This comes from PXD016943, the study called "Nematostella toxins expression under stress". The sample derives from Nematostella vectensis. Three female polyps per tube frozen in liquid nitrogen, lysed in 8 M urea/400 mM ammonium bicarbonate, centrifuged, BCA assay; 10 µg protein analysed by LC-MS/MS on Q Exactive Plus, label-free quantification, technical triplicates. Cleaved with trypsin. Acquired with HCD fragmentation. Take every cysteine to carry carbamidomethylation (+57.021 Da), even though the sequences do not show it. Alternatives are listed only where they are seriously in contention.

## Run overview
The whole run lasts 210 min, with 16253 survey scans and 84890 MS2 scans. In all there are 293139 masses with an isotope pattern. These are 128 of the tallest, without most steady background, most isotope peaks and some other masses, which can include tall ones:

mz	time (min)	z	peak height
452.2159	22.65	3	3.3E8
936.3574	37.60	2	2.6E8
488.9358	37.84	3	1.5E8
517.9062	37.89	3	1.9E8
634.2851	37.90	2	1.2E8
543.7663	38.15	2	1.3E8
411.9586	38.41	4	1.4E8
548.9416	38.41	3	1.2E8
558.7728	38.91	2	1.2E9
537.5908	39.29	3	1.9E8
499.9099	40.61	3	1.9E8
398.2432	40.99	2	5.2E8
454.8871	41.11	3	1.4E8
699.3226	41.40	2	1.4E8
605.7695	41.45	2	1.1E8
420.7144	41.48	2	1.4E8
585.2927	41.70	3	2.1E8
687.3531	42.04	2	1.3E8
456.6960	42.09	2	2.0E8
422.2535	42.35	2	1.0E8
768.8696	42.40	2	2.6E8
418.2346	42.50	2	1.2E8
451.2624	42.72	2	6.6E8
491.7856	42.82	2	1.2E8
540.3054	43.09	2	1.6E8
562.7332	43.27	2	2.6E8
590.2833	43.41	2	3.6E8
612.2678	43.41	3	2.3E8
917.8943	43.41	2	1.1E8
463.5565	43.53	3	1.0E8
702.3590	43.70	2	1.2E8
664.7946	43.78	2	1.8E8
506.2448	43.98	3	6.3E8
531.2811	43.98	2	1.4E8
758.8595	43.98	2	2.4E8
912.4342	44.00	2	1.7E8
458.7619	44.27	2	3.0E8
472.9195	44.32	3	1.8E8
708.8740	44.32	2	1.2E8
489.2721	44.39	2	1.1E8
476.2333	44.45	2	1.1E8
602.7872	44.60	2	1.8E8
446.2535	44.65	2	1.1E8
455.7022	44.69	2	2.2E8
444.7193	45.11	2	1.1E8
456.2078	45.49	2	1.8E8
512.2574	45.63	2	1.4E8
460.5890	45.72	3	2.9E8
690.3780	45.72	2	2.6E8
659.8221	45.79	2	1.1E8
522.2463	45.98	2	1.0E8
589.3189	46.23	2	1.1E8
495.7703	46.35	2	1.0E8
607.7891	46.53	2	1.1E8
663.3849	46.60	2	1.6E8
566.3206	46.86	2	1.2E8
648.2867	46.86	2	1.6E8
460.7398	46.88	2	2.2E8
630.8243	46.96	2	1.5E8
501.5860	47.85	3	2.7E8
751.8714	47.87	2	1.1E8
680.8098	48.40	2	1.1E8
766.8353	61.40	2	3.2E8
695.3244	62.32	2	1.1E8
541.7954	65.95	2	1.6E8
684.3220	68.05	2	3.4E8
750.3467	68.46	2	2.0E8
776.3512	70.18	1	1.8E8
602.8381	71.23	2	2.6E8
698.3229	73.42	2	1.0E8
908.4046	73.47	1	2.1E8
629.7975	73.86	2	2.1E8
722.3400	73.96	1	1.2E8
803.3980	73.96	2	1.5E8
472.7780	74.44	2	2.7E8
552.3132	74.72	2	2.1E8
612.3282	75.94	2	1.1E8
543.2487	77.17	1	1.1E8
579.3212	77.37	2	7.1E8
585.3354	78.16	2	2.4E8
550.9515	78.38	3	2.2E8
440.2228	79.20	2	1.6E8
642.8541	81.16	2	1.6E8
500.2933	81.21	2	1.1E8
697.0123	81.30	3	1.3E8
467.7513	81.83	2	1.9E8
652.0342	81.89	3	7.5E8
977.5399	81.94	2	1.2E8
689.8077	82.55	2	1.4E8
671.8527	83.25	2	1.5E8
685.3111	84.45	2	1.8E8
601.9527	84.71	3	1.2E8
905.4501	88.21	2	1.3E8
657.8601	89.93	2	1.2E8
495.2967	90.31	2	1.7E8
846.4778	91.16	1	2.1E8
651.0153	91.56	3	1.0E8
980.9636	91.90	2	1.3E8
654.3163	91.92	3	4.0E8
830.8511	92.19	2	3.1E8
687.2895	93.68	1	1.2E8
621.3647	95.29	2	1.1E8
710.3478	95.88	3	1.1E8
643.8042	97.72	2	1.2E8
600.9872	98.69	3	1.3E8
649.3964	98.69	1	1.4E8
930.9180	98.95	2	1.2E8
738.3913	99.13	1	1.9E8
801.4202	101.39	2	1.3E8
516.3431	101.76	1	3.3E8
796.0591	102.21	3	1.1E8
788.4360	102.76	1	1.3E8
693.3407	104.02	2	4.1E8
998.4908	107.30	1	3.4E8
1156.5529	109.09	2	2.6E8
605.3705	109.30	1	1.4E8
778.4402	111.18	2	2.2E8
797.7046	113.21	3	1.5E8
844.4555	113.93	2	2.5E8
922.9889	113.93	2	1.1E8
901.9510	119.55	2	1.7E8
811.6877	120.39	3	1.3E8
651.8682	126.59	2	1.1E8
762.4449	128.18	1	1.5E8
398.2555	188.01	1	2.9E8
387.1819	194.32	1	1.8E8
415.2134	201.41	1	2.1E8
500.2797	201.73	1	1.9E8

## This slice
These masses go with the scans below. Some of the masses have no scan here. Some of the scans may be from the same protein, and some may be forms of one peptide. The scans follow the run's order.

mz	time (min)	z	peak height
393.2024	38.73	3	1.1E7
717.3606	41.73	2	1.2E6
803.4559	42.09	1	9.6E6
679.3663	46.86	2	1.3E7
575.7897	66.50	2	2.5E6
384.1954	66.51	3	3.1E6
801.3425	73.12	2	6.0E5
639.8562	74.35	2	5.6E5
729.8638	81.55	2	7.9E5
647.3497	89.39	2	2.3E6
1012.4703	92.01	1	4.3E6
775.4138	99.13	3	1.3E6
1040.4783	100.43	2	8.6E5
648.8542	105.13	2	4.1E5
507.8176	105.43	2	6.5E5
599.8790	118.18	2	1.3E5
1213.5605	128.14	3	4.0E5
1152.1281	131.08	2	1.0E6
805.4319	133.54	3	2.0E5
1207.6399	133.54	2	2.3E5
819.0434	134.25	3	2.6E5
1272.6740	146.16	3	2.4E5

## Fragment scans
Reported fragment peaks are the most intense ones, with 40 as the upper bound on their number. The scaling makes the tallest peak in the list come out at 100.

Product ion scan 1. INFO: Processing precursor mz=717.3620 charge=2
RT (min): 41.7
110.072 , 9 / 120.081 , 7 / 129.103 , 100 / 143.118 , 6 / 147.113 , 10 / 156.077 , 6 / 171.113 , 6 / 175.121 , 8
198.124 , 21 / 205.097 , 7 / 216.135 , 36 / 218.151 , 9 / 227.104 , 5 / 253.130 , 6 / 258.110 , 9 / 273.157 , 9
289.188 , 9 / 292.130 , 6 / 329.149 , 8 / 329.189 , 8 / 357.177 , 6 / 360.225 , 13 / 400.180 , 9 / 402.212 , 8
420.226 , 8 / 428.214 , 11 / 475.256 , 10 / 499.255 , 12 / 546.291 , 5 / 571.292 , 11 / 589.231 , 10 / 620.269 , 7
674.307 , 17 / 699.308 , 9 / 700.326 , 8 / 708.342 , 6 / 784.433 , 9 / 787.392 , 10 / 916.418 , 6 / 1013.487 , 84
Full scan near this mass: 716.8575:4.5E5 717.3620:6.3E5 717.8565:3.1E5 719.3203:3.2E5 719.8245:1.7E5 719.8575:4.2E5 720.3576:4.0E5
Potential peptides:
* FGSKPEIGGCAPGR isolated at M+1: 99%
Source protein: Galactokinase (NEMVEDRAFT_v1g124869, A7SNG6)
Fragment ions:
| m/z | ion |
|---|---|
| 175.12 | y1 |
| 329.19 | y3 |
| 674.31 | y7 |
| 787.39 | y8 |
| 1013.49 | y10 |
| 571.29 | y11^2+ |
| 205.10 | b2 |
| 292.13 | b3 |
| 420.23 | b4 |
| 329.15 | y7-17^2+ |
| 402.21 | b4-18 |
| 708.34 | precursor-17^2+ |
| 273.16 | internal GSK |
| 357.18 | internal EIGG |
| 120.08 | imm(F) |

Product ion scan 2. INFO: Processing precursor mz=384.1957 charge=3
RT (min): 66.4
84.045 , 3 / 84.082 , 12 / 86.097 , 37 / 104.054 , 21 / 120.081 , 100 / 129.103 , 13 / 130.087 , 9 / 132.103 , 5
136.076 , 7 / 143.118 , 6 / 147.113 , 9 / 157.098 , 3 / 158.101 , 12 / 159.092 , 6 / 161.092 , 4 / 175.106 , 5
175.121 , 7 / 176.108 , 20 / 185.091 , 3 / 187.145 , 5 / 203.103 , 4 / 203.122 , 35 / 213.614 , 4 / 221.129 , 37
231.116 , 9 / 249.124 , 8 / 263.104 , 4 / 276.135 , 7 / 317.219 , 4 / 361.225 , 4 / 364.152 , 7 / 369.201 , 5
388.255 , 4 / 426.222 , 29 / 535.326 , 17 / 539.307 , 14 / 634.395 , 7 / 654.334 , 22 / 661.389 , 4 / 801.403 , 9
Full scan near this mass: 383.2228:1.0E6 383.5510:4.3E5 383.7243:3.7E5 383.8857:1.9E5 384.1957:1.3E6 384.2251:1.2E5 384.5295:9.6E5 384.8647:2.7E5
Potential peptides:
* FTTFDLGGHR: 99%
Source protein: small monomeric GTPase (NEMVEDRAFT_v1g234402, A7RS05)
Fragment ions:
| m/z | ion |
|---|---|
| 175.12 | y1 |
| 369.20 | y3 |
| 426.22 | y4 |
| 213.61 | y4^2+ |
| 539.31 | y5 |
| 654.33 | y6 |
| 801.40 | y7 |
| 249.12 | b2 |
| 231.12 | b2-18 |
| 221.13 | a2 |
| 185.09 | internal TT-18 |
| 203.10 | internal TT |
| 263.10 | internal FD |
| 364.15 | internal TFD |
| 86.10 | imm(L/I) |
| 120.08 | imm(F) |

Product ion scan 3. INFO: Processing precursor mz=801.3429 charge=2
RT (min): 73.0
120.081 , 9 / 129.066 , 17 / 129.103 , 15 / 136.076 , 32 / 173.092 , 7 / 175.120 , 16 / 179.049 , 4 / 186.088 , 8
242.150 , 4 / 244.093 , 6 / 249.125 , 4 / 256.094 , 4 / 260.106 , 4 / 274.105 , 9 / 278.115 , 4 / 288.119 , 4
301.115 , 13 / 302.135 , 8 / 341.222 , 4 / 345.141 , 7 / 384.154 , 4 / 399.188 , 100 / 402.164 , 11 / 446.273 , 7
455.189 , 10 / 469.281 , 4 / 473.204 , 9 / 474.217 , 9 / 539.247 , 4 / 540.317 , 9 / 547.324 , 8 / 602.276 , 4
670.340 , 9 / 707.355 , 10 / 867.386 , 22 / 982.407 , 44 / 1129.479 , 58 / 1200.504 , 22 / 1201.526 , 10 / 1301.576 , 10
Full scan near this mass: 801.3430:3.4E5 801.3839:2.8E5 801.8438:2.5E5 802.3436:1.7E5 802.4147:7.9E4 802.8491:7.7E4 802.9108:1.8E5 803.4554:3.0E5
Potential peptides:
* GAGDTAFDCCTSALR: 99%
Source protein: Dihydropyrimidine dehydrogenase [NADP(+)] (NEMVEDRAFT_v1g190441, A7SJG5)
Fragment ions:
| m/z | ion |
|---|---|
| 175.12 | y1 |
| 446.27 | y4 |
| 547.32 | y5 |
| 707.36 | y6 |
| 867.39 | y7 |
| 982.41 | y8 |
| 1129.48 | y9 |
| 1200.50 | y10 |
| 1301.58 | y11 |
| 129.07 | b2 |
| 186.09 | b3 |
| 301.12 | b4 |
| 402.16 | b5 |
| 473.20 | b6 |
| 384.15 | b5-18 |
| 455.19 | b6-18 |
| 173.09 | internal TA |
| 244.09 | internal AGD |
| 256.09 | internal GDT-18 |
| 274.11 | internal GDT |
| 288.12 | internal DTA |
| 345.14 | internal AGDT |
| 120.08 | imm(F) |

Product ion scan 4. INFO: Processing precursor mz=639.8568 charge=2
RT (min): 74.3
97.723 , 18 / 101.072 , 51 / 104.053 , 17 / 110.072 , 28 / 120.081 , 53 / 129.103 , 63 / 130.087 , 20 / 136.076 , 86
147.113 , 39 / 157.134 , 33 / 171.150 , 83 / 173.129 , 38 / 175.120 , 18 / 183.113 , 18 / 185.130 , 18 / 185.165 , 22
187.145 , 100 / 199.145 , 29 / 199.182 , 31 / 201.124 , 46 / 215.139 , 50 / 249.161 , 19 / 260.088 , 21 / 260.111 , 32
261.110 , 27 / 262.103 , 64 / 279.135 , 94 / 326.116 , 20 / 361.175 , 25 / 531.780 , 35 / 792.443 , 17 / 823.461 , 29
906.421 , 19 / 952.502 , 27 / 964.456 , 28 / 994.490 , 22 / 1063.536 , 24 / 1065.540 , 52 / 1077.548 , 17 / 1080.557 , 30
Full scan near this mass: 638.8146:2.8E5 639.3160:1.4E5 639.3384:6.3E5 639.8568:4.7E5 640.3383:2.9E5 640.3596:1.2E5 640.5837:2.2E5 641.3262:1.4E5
Potential peptides:
* VVQESTELFVK: 90%
Source protein: Galactokinase (NEMVEDRAFT_v1g124869, A7SNG6)
Fragment ions:
| m/z | ion |
|---|---|
| 147.11 | y1 |
| 823.46 | y7 |
| 952.50 | y8 |
| 1080.56 | y9 |
| 199.15 | b2 |
| 129.10 | y1-18 |
| 130.09 | y1-17 |
| 1063.54 | y9-17 |
| 531.78 | y9-18^2+ |
| 171.15 | a2 |
| 101.07 | imm(Q) |
| 120.08 | imm(F) |

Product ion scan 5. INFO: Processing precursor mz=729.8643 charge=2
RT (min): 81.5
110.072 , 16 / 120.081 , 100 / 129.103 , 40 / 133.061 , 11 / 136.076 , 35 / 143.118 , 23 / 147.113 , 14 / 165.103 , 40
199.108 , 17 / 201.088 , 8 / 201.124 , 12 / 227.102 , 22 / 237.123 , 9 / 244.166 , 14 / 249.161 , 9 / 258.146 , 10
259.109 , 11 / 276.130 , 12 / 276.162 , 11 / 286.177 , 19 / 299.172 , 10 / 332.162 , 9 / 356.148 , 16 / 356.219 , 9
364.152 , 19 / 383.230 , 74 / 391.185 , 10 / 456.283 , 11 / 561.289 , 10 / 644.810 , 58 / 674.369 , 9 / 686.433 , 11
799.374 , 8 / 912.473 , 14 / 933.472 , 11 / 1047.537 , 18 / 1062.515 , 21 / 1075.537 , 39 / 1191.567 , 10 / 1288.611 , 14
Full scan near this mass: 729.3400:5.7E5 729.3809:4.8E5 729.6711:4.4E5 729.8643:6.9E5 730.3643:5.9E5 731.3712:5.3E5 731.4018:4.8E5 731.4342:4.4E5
Potential peptides:
* AVPEEMQLAVDEK: 99%
Source protein: Dihydropyrimidine dehydrogenase [NADP(+)] (NEMVEDRAFT_v1g190441, A7SJG5)
Fragment ions:
| m/z | ion |
|---|---|
| 147.11 | y1 |
| 391.19 | y3 |
| 561.29 | y5 |
| 674.37 | y6 |
| 933.47 | y8 |
| 1062.52 | y9 |
| 1191.57 | y10 |
| 1288.61 | y11 |
| 644.81 | y11^2+ |
| 129.10 | y1-18 |
| 258.15 | y2-18 |
| 143.12 | a2 |
| 356.15 | internal PEE |

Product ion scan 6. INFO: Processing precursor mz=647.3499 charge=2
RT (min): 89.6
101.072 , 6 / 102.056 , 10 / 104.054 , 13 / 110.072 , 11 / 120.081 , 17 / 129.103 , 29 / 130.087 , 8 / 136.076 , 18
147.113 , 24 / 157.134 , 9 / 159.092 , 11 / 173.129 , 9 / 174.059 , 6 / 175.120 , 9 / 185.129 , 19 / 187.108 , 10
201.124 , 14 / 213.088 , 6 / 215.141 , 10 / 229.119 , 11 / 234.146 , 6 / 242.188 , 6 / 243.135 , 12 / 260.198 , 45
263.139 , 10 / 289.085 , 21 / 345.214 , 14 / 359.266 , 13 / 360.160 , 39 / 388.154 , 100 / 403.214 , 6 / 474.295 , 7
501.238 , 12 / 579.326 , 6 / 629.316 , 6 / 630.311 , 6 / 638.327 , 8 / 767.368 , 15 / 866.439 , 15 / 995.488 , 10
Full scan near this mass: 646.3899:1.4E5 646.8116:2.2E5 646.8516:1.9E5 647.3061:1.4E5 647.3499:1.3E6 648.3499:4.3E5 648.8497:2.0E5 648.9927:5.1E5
Potential peptides:
* LALEVEGVYGSR isolated at M+1: 99%
Source protein: Galactokinase (NEMVEDRAFT_v1g124869, A7SNG6)
Fragment ions:
| m/z | ion |
|---|---|
| 175.12 | y1 |
| 638.33 | y6 |
| 767.37 | y7 |
| 866.44 | y8 |
| 995.49 | y9 |
| 185.13 | b2 |
| 157.13 | a2 |
| 102.06 | imm(E) |
| 136.08 | imm(Y) |

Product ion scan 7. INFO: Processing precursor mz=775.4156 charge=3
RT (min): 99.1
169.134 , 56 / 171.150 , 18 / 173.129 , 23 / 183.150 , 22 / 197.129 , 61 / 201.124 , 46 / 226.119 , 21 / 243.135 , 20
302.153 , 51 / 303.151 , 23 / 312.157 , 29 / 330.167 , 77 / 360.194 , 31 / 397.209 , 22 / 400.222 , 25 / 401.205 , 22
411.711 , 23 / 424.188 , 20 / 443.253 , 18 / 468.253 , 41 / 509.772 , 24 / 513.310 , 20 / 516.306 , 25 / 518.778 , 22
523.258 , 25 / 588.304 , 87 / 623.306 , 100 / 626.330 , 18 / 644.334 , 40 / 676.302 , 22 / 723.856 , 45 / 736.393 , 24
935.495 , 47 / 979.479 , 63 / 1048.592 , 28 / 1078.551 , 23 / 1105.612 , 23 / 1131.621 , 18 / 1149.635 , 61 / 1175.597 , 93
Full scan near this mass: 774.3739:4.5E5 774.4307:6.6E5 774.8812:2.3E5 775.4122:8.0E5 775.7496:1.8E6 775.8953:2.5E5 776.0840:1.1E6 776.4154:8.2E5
Potential peptides:
* LPQIRDPDLTPVDQLPESYK: 90%
Source protein: Dihydropyrimidine dehydrogenase [NADP(+)] (NEMVEDRAFT_v1g190441, A7SJG5)
Fragment ions:
| m/z | ion |
|---|---|
| 397.21 | y3 |
| 623.31 | y5 |
| 312.16 | y5^2+ |
| 736.39 | y6 |
| 979.48 | y8 |
| 1078.55 | y9 |
| 1175.60 | y10 |
| 588.30 | y10^2+ |
| 935.50 | b8 |
| 468.25 | b8^2+ |
| 1048.59 | b9 |
| 1149.64 | b10 |
| 303.15 | y5-18^2+ |
| 1131.62 | b10-18 |
| 183.15 | a2 |
| 169.13 | internal PV-28 |
| 197.13 | internal PV |
| 226.12 | internal PQ |
| 330.17 | internal DLT |

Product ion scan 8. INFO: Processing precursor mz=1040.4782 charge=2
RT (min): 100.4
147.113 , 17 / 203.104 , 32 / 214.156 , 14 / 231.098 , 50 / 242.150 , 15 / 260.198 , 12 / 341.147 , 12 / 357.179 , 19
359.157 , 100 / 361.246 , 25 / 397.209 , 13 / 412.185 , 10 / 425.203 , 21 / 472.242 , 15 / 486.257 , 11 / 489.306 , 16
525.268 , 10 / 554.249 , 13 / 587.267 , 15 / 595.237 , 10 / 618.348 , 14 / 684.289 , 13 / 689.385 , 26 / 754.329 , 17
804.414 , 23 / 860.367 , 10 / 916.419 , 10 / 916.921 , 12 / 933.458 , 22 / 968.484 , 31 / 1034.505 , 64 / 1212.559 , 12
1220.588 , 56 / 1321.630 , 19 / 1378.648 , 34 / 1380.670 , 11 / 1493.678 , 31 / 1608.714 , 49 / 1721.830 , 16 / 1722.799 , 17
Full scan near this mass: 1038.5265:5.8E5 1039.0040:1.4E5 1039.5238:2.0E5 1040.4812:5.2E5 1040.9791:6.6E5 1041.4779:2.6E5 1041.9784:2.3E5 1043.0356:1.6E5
Potential peptides:
* TEQLDDGTWTEDAEQTLK: 99%
Source protein: Dihydropyrimidine dehydrogenase [NADP(+)] (NEMVEDRAFT_v1g190441, A7SJG5)
Fragment ions:
| m/z | ion |
|---|---|
| 147.11 | y1 |
| 260.20 | y2 |
| 361.25 | y3 |
| 489.31 | y4 |
| 618.35 | y5 |
| 689.39 | y6 |
| 804.41 | y7 |
| 933.46 | y8 |
| 1034.51 | y9 |
| 1220.59 | y10 |
| 1321.63 | y11 |
| 1378.65 | y12 |
| 1493.68 | y13 |
| 1608.71 | y14 |
| 231.10 | b2 |
| 359.16 | b3 |
| 472.24 | b4 |
| 587.27 | b5 |
| 860.37 | b8 |
| 916.92 | y16-17^2+ |
| 341.15 | b3-18 |
| 684.29 | b6-18 |
| 203.10 | a2 |
| 214.16 | internal QL-28 |
| 242.15 | internal QL |
| 357.18 | internal QLD |

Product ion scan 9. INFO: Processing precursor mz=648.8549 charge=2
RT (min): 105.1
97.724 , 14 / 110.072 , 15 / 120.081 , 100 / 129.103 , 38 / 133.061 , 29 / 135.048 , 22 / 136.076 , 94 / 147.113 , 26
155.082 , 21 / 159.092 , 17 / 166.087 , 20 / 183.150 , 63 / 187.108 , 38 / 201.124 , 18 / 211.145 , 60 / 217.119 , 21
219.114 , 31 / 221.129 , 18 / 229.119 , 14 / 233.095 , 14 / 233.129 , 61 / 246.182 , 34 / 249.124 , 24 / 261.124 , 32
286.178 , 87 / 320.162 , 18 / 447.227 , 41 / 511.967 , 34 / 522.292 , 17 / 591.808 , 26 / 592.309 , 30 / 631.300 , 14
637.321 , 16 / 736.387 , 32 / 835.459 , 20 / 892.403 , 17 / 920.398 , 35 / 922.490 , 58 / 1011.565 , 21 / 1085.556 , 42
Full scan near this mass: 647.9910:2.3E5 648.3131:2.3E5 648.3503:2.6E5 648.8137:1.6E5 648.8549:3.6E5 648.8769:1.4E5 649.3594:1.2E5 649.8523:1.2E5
Potential peptides:
* LPYSVVDFEVK isolated at M+1: 99%
Source protein: Dihydropyrimidine dehydrogenase [NADP(+)] (NEMVEDRAFT_v1g190441, A7SJG5)
Fragment ions:
| m/z | ion |
|---|---|
| 147.11 | y1 |
| 246.18 | y2 |
| 522.29 | y4 |
| 637.32 | y5 |
| 736.39 | y6 |
| 835.46 | y7 |
| 922.49 | y8 |
| 1085.56 | y9 |
| 591.81 | y10^2+ |
| 211.15 | b2 |
| 129.10 | y1-18 |
| 183.15 | a2 |
| 187.11 | internal SV |
| 201.12 | internal EV-28 |
| 229.12 | internal EV |
| 233.13 | internal PY-28 |
| 261.12 | internal PY |
| 286.18 | internal SVV |
| 447.23 | internal PYSV |
| 120.08 | imm(F) |
| 136.08 | imm(Y) |
| 592.31 | y10^2+ 13C |

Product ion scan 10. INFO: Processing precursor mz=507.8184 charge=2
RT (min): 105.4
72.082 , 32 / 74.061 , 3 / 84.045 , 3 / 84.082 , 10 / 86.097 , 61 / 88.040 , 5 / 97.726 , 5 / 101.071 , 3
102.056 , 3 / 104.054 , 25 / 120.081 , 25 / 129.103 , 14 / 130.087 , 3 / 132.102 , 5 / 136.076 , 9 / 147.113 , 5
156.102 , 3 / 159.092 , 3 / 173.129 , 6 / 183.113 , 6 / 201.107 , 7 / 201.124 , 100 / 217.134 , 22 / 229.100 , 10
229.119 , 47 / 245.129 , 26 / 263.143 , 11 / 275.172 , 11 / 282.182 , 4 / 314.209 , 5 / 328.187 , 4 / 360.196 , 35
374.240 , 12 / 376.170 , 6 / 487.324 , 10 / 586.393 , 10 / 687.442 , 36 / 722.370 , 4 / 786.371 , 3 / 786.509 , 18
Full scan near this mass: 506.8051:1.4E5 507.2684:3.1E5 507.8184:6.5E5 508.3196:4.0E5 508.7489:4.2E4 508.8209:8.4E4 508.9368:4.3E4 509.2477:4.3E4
Potential peptides:
* DLVTVIVGAK: 99%
Source protein: Galactokinase (NEMVEDRAFT_v1g124869, A7SNG6)
Fragment ions:
| m/z | ion |
|---|---|
| 147.11 | y1 |
| 275.17 | y3 |
| 374.24 | y4 |
| 487.32 | y5 |
| 586.39 | y6 |
| 687.44 | y7 |
| 786.51 | y8 |
| 229.12 | b2 |
| 328.19 | b3 |
| 129.10 | y1-18 |
| 130.09 | y1-17 |
| 88.04 | a1 |
| 201.12 | a2 |
| 314.21 | internal LVT |
| 72.08 | imm(V) |
| 74.06 | imm(T) |
| 84.08 | imm(K-17) |
| 86.10 | imm(L/I) |

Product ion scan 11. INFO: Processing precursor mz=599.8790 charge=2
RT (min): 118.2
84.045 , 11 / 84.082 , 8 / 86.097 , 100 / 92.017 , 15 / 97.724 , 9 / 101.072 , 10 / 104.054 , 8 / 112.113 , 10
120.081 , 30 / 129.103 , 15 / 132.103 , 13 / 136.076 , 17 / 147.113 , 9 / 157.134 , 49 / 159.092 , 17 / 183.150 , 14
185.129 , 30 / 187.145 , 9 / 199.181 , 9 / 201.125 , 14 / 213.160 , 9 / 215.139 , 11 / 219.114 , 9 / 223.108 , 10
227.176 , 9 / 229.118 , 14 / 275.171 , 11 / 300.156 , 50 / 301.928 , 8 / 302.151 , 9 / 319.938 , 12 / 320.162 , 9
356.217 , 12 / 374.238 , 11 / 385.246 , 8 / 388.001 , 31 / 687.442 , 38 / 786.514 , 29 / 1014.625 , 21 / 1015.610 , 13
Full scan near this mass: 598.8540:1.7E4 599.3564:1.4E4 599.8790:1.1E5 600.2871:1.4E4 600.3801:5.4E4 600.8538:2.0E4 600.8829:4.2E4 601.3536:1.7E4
Relative to scan 10, the neutral mass is about 184.12 Da heavier. Shared peaks include that scan's y1, y3, y4, y7 and y8.
Potential peptides:
* ALDLVTVIVGAK: 99%
Source protein: Galactokinase (NEMVEDRAFT_v1g124869, A7SNG6)
Fragment ions:
| m/z | ion |
|---|---|
| 147.11 | y1 |
| 275.17 | y3 |
| 374.24 | y4 |
| 687.44 | y7 |
| 786.51 | y8 |
| 1014.63 | y10 |
| 185.13 | b2 |
| 300.16 | b3 |
| 129.10 | y1-18 |
| 201.13 | y2-17 |
| 385.25 | y8-17^2+ |
| 157.13 | a2 |
| 213.16 | internal LV |
| 229.12 | internal LD |
| 84.08 | imm(K-17) |
| 86.10 | imm(L/I) |

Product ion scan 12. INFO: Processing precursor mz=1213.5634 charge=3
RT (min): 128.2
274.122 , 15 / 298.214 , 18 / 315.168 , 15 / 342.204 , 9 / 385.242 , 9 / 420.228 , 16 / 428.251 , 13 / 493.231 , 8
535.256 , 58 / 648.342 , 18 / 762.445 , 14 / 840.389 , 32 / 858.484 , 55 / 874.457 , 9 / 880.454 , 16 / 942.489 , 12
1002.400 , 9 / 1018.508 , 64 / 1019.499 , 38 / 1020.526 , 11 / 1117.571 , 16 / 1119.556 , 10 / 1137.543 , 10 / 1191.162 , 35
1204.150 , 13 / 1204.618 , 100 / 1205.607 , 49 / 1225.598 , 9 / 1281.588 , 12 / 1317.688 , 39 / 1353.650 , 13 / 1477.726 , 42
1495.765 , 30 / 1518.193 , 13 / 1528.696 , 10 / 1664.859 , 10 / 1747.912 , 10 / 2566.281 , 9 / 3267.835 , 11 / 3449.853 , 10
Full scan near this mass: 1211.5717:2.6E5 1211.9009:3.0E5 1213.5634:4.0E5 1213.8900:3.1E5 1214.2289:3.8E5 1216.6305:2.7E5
Potential peptides:
* FDPETHLPTVTDDCTGCTLCLSVCPIIDCIK isolated at M+1: 90%
Source protein: Dihydropyrimidine dehydrogenase [NADP(+)] (NEMVEDRAFT_v1g190441, A7SJG5)
Fragment ions:
| m/z | ion |
|---|---|
| 420.23 | y3 |
| 535.26 | y4 |
| 648.34 | y5 |
| 858.48 | y7 |
| 1018.51 | y8 |
| 1117.57 | y9 |
| 1204.62 | y10 |
| 1317.69 | y11 |
| 1477.73 | y12 |
| 840.39 | b7 |
| 1137.54 | b10 |
| 1353.65 | b12 |
| 1119.56 | b10-18 |
| 274.12 | internal LC |
| 342.20 | internal IID |

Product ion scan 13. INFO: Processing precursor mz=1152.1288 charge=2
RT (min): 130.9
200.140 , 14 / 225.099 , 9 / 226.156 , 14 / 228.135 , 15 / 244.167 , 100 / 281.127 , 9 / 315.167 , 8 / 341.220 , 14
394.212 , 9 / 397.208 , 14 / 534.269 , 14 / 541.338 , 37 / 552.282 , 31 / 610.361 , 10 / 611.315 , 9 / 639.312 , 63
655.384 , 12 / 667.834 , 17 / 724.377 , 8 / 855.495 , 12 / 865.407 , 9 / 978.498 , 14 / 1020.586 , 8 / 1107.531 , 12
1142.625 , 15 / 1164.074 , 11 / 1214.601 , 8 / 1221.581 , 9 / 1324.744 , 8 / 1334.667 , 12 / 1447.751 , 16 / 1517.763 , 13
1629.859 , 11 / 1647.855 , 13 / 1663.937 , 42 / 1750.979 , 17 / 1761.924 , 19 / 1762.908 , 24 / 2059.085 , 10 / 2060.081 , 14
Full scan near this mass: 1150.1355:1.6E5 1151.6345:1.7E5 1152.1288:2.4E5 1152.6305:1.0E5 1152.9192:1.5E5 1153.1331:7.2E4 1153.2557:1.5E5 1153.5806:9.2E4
Potential peptides:
* [Carbamyl]-ALSTHSPEIENLLSLNPSIPK: 30%
Source protein: Dihydropyrimidine dehydrogenase [NADP(+)] (NEMVEDRAFT_v1g190441, A7SJG5), if the peptide is right
Fragment ions:
| m/z | ion |
|---|---|
| 244.17 | y2 |
| 541.34 | y5 |
| 655.38 | y6 |
| 855.50 | y8 |
| 1324.74 | y12 |
| 1663.94 | y15 |
| 1750.98 | y16 |
| 228.14 | b2 |
| 315.17 | b3 |
| 1762.91 | b16 |
| 2060.08 | b19 |
| 226.16 | y2-18 |
| 2059.09 | y19-17 |
| 1517.76 | b14-18 |
| 200.14 | a2 |
| 225.10 | internal HS |
| 341.22 | internal NLL |

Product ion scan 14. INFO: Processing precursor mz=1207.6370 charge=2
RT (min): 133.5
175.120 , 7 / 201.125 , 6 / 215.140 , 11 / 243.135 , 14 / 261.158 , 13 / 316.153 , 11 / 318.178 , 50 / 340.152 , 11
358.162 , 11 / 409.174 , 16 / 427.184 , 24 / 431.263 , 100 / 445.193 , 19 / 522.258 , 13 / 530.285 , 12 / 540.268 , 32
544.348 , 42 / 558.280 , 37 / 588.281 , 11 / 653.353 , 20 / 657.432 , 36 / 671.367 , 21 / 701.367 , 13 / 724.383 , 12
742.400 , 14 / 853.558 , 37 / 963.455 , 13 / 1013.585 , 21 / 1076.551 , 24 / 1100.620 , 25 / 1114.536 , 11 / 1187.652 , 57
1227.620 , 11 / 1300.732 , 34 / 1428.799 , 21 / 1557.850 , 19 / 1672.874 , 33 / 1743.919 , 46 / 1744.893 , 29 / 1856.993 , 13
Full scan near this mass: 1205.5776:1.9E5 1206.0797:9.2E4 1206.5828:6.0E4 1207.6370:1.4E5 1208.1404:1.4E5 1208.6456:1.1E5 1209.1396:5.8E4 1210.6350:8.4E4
Potential peptides:
* ELDSLLADEQLSSCPVLILGNK: 99%
Source protein: small monomeric GTPase (NEMVEDRAFT_v1g234402, A7RS05)
Fragment ions:
| m/z | ion |
|---|---|
| 261.16 | y2 |
| 318.18 | y3 |
| 431.26 | y4 |
| 544.35 | y5 |
| 657.43 | y6 |
| 853.56 | y8 |
| 1013.59 | y9 |
| 1100.62 | y10 |
| 1187.65 | y11 |
| 1300.73 | y12 |
| 1428.80 | y13 |
| 1557.85 | y14 |
| 1672.87 | y15 |
| 1743.92 | y16 |
| 1856.99 | y17 |
| 243.14 | b2 |
| 358.16 | b3 |
| 445.19 | b4 |
| 558.28 | b5 |
| 671.37 | b6 |
| 742.40 | b7 |
| 1114.54 | b10 |
| 1227.62 | b11 |
| 340.15 | b3-18 |
| 427.18 | b4-18 |
| 540.27 | b5-18 |
| 653.35 | b6-18 |
| 724.38 | b7-18 |
| 215.14 | a2 |
| 530.29 | a5 |
| 201.13 | internal SL |
| 316.15 | internal LDS |

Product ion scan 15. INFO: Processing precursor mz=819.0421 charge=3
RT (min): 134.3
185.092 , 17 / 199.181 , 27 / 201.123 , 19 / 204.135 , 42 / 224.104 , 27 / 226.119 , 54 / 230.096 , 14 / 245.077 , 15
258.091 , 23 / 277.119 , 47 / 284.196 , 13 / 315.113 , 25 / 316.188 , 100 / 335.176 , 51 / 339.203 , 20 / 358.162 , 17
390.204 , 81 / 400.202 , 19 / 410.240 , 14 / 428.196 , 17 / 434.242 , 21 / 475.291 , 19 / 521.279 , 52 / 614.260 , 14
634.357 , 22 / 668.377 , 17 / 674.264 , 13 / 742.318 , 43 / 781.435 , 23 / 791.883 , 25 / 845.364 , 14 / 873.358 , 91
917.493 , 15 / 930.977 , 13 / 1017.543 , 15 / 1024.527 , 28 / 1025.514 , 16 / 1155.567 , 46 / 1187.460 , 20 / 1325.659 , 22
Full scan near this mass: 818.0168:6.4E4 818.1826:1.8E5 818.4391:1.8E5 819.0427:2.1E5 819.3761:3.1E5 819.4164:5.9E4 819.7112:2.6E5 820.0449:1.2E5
Potential peptides:
* AEHEFAGMPCGIMDQFISVMGK: 99%
Source protein: Galactokinase (NEMVEDRAFT_v1g124869, A7SNG6)
Fragment ions:
| m/z | ion |
|---|---|
| 204.14 | y2 |
| 335.18 | y3 |
| 434.24 | y4 |
| 521.28 | y5 |
| 634.36 | y6 |
| 781.44 | y7 |
| 1024.53 | y9 |
| 1155.57 | y10 |
| 1325.66 | y12 |
| 791.88 | y14^2+ |
| 614.26 | b5 |
| 742.32 | b7 |
| 873.36 | b8 |
| 1187.46 | b11 |
| 845.36 | a8 |
| 201.12 | internal IS |
| 230.10 | internal PC-28 |
| 258.09 | internal PC |
| 277.12 | internal EF |
| 315.11 | internal PCG |
| 428.20 | internal PCGI |
| 674.26 | internal PCGIMD |

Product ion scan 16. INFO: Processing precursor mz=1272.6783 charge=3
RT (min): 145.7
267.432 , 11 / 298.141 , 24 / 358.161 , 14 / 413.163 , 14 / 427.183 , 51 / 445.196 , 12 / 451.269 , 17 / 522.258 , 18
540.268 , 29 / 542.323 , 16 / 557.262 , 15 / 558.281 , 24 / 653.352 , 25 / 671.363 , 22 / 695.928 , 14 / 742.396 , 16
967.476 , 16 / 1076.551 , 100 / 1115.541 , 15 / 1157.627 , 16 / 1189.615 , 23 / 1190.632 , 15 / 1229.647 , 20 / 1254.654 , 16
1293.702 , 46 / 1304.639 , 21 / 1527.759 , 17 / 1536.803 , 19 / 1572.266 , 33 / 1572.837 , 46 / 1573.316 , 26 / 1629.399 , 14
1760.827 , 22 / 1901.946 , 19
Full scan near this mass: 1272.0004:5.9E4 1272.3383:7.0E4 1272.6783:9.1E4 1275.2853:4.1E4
Potential peptides:
* ELDSLLADEQLSSCPVLILGNKIDIPGAVGEDYIR isolated at M+3: 85%
Source protein: small monomeric GTPase (NEMVEDRAFT_v1g234402, A7RS05)
Fragment ions:
| m/z | ion |
|---|---|
| 451.27 | y3 |
| 1076.55 | y10 |
| 1189.62 | y11 |
| 1304.64 | y12 |
| 1293.70 | y24^2+ |
| 358.16 | b3 |
| 445.20 | b4 |
| 558.28 | b5 |
| 671.36 | b6 |
| 742.40 | b7 |
| 1527.76 | y28-17^2+ |
| 427.18 | b4-18 |
| 540.27 | b5-18 |
| 653.35 | b6-18 |

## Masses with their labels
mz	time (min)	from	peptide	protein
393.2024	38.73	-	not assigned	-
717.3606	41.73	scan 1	FGSKPEIGGCAPGR isolated at M+1	Galactokinase (A7SNG6)
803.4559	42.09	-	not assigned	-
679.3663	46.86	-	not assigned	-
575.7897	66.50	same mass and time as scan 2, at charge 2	FTTFDLGGHR	small monomeric GTPase (A7RS05)
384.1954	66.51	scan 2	FTTFDLGGHR	small monomeric GTPase (A7RS05)
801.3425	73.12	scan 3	GAGDTAFDCCTSALR	Dihydropyrimidine dehydrogenase [NADP(+)] (A7SJG5)
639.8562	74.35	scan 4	VVQESTELFVK	Galactokinase (A7SNG6)
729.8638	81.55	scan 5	AVPEEMQLAVDEK	Dihydropyrimidine dehydrogenase [NADP(+)] (A7SJG5)
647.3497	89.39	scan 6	LALEVEGVYGSR isolated at M+1	Galactokinase (A7SNG6)
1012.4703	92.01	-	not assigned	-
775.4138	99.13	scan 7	LPQIRDPDLTPVDQLPESYK	Dihydropyrimidine dehydrogenase [NADP(+)] (A7SJG5)
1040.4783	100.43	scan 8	TEQLDDGTWTEDAEQTLK	Dihydropyrimidine dehydrogenase [NADP(+)] (A7SJG5)
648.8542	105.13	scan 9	LPYSVVDFEVK isolated at M+1	Dihydropyrimidine dehydrogenase [NADP(+)] (A7SJG5)
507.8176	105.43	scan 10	DLVTVIVGAK	Galactokinase (A7SNG6)
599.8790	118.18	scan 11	ALDLVTVIVGAK	Galactokinase (A7SNG6)
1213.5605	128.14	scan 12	FDPETHLPTVTDDCTGCTLCLSVCPIIDCIK isolated at M+1	Dihydropyrimidine dehydrogenase [NADP(+)] (A7SJG5)
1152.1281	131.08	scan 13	[Carbamyl]-ALSTHSPEIENLLSLNPSIPK (only a guess)	Dihydropyrimidine dehydrogenase [NADP(+)] (A7SJG5), if the peptide is right
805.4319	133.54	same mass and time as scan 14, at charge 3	ELDSLLADEQLSSCPVLILGNK	small monomeric GTPase (A7RS05)
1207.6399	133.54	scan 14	ELDSLLADEQLSSCPVLILGNK	small monomeric GTPase (A7RS05)
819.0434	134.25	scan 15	AEHEFAGMPCGIMDQFISVMGK	Galactokinase (A7SNG6)
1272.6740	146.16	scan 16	ELDSLLADEQLSSCPVLILGNKIDIPGAVGEDYIR isolated at M+3	small monomeric GTPase (A7RS05)

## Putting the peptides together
- Scans 1, 4, 6, 10, 11 and 15: 6 peptides of Galactokinase (NEMVEDRAFT_v1g124869, A7SNG6). These scans cover residues 5-15, 17-30, 49-60, 166-187 and 311-322 of its 369 residues.
- Scans 2, 14 and 16: 3 peptides of small monomeric GTPase (NEMVEDRAFT_v1g234402, A7RS05). These scans cover residues 66-75 and 109-143 of its 192 residues.
- Scans 3, 5, 7, 8, 9 and 12: 6 peptides of Dihydropyrimidine dehydrogenase [NADP(+)] (NEMVEDRAFT_v1g190441, A7SJG5). These scans cover residues 167-186, 235-245, 339-353, 372-384, 411-428 and 974-1004 of its 1081 residues. Scan 13 may belong here too.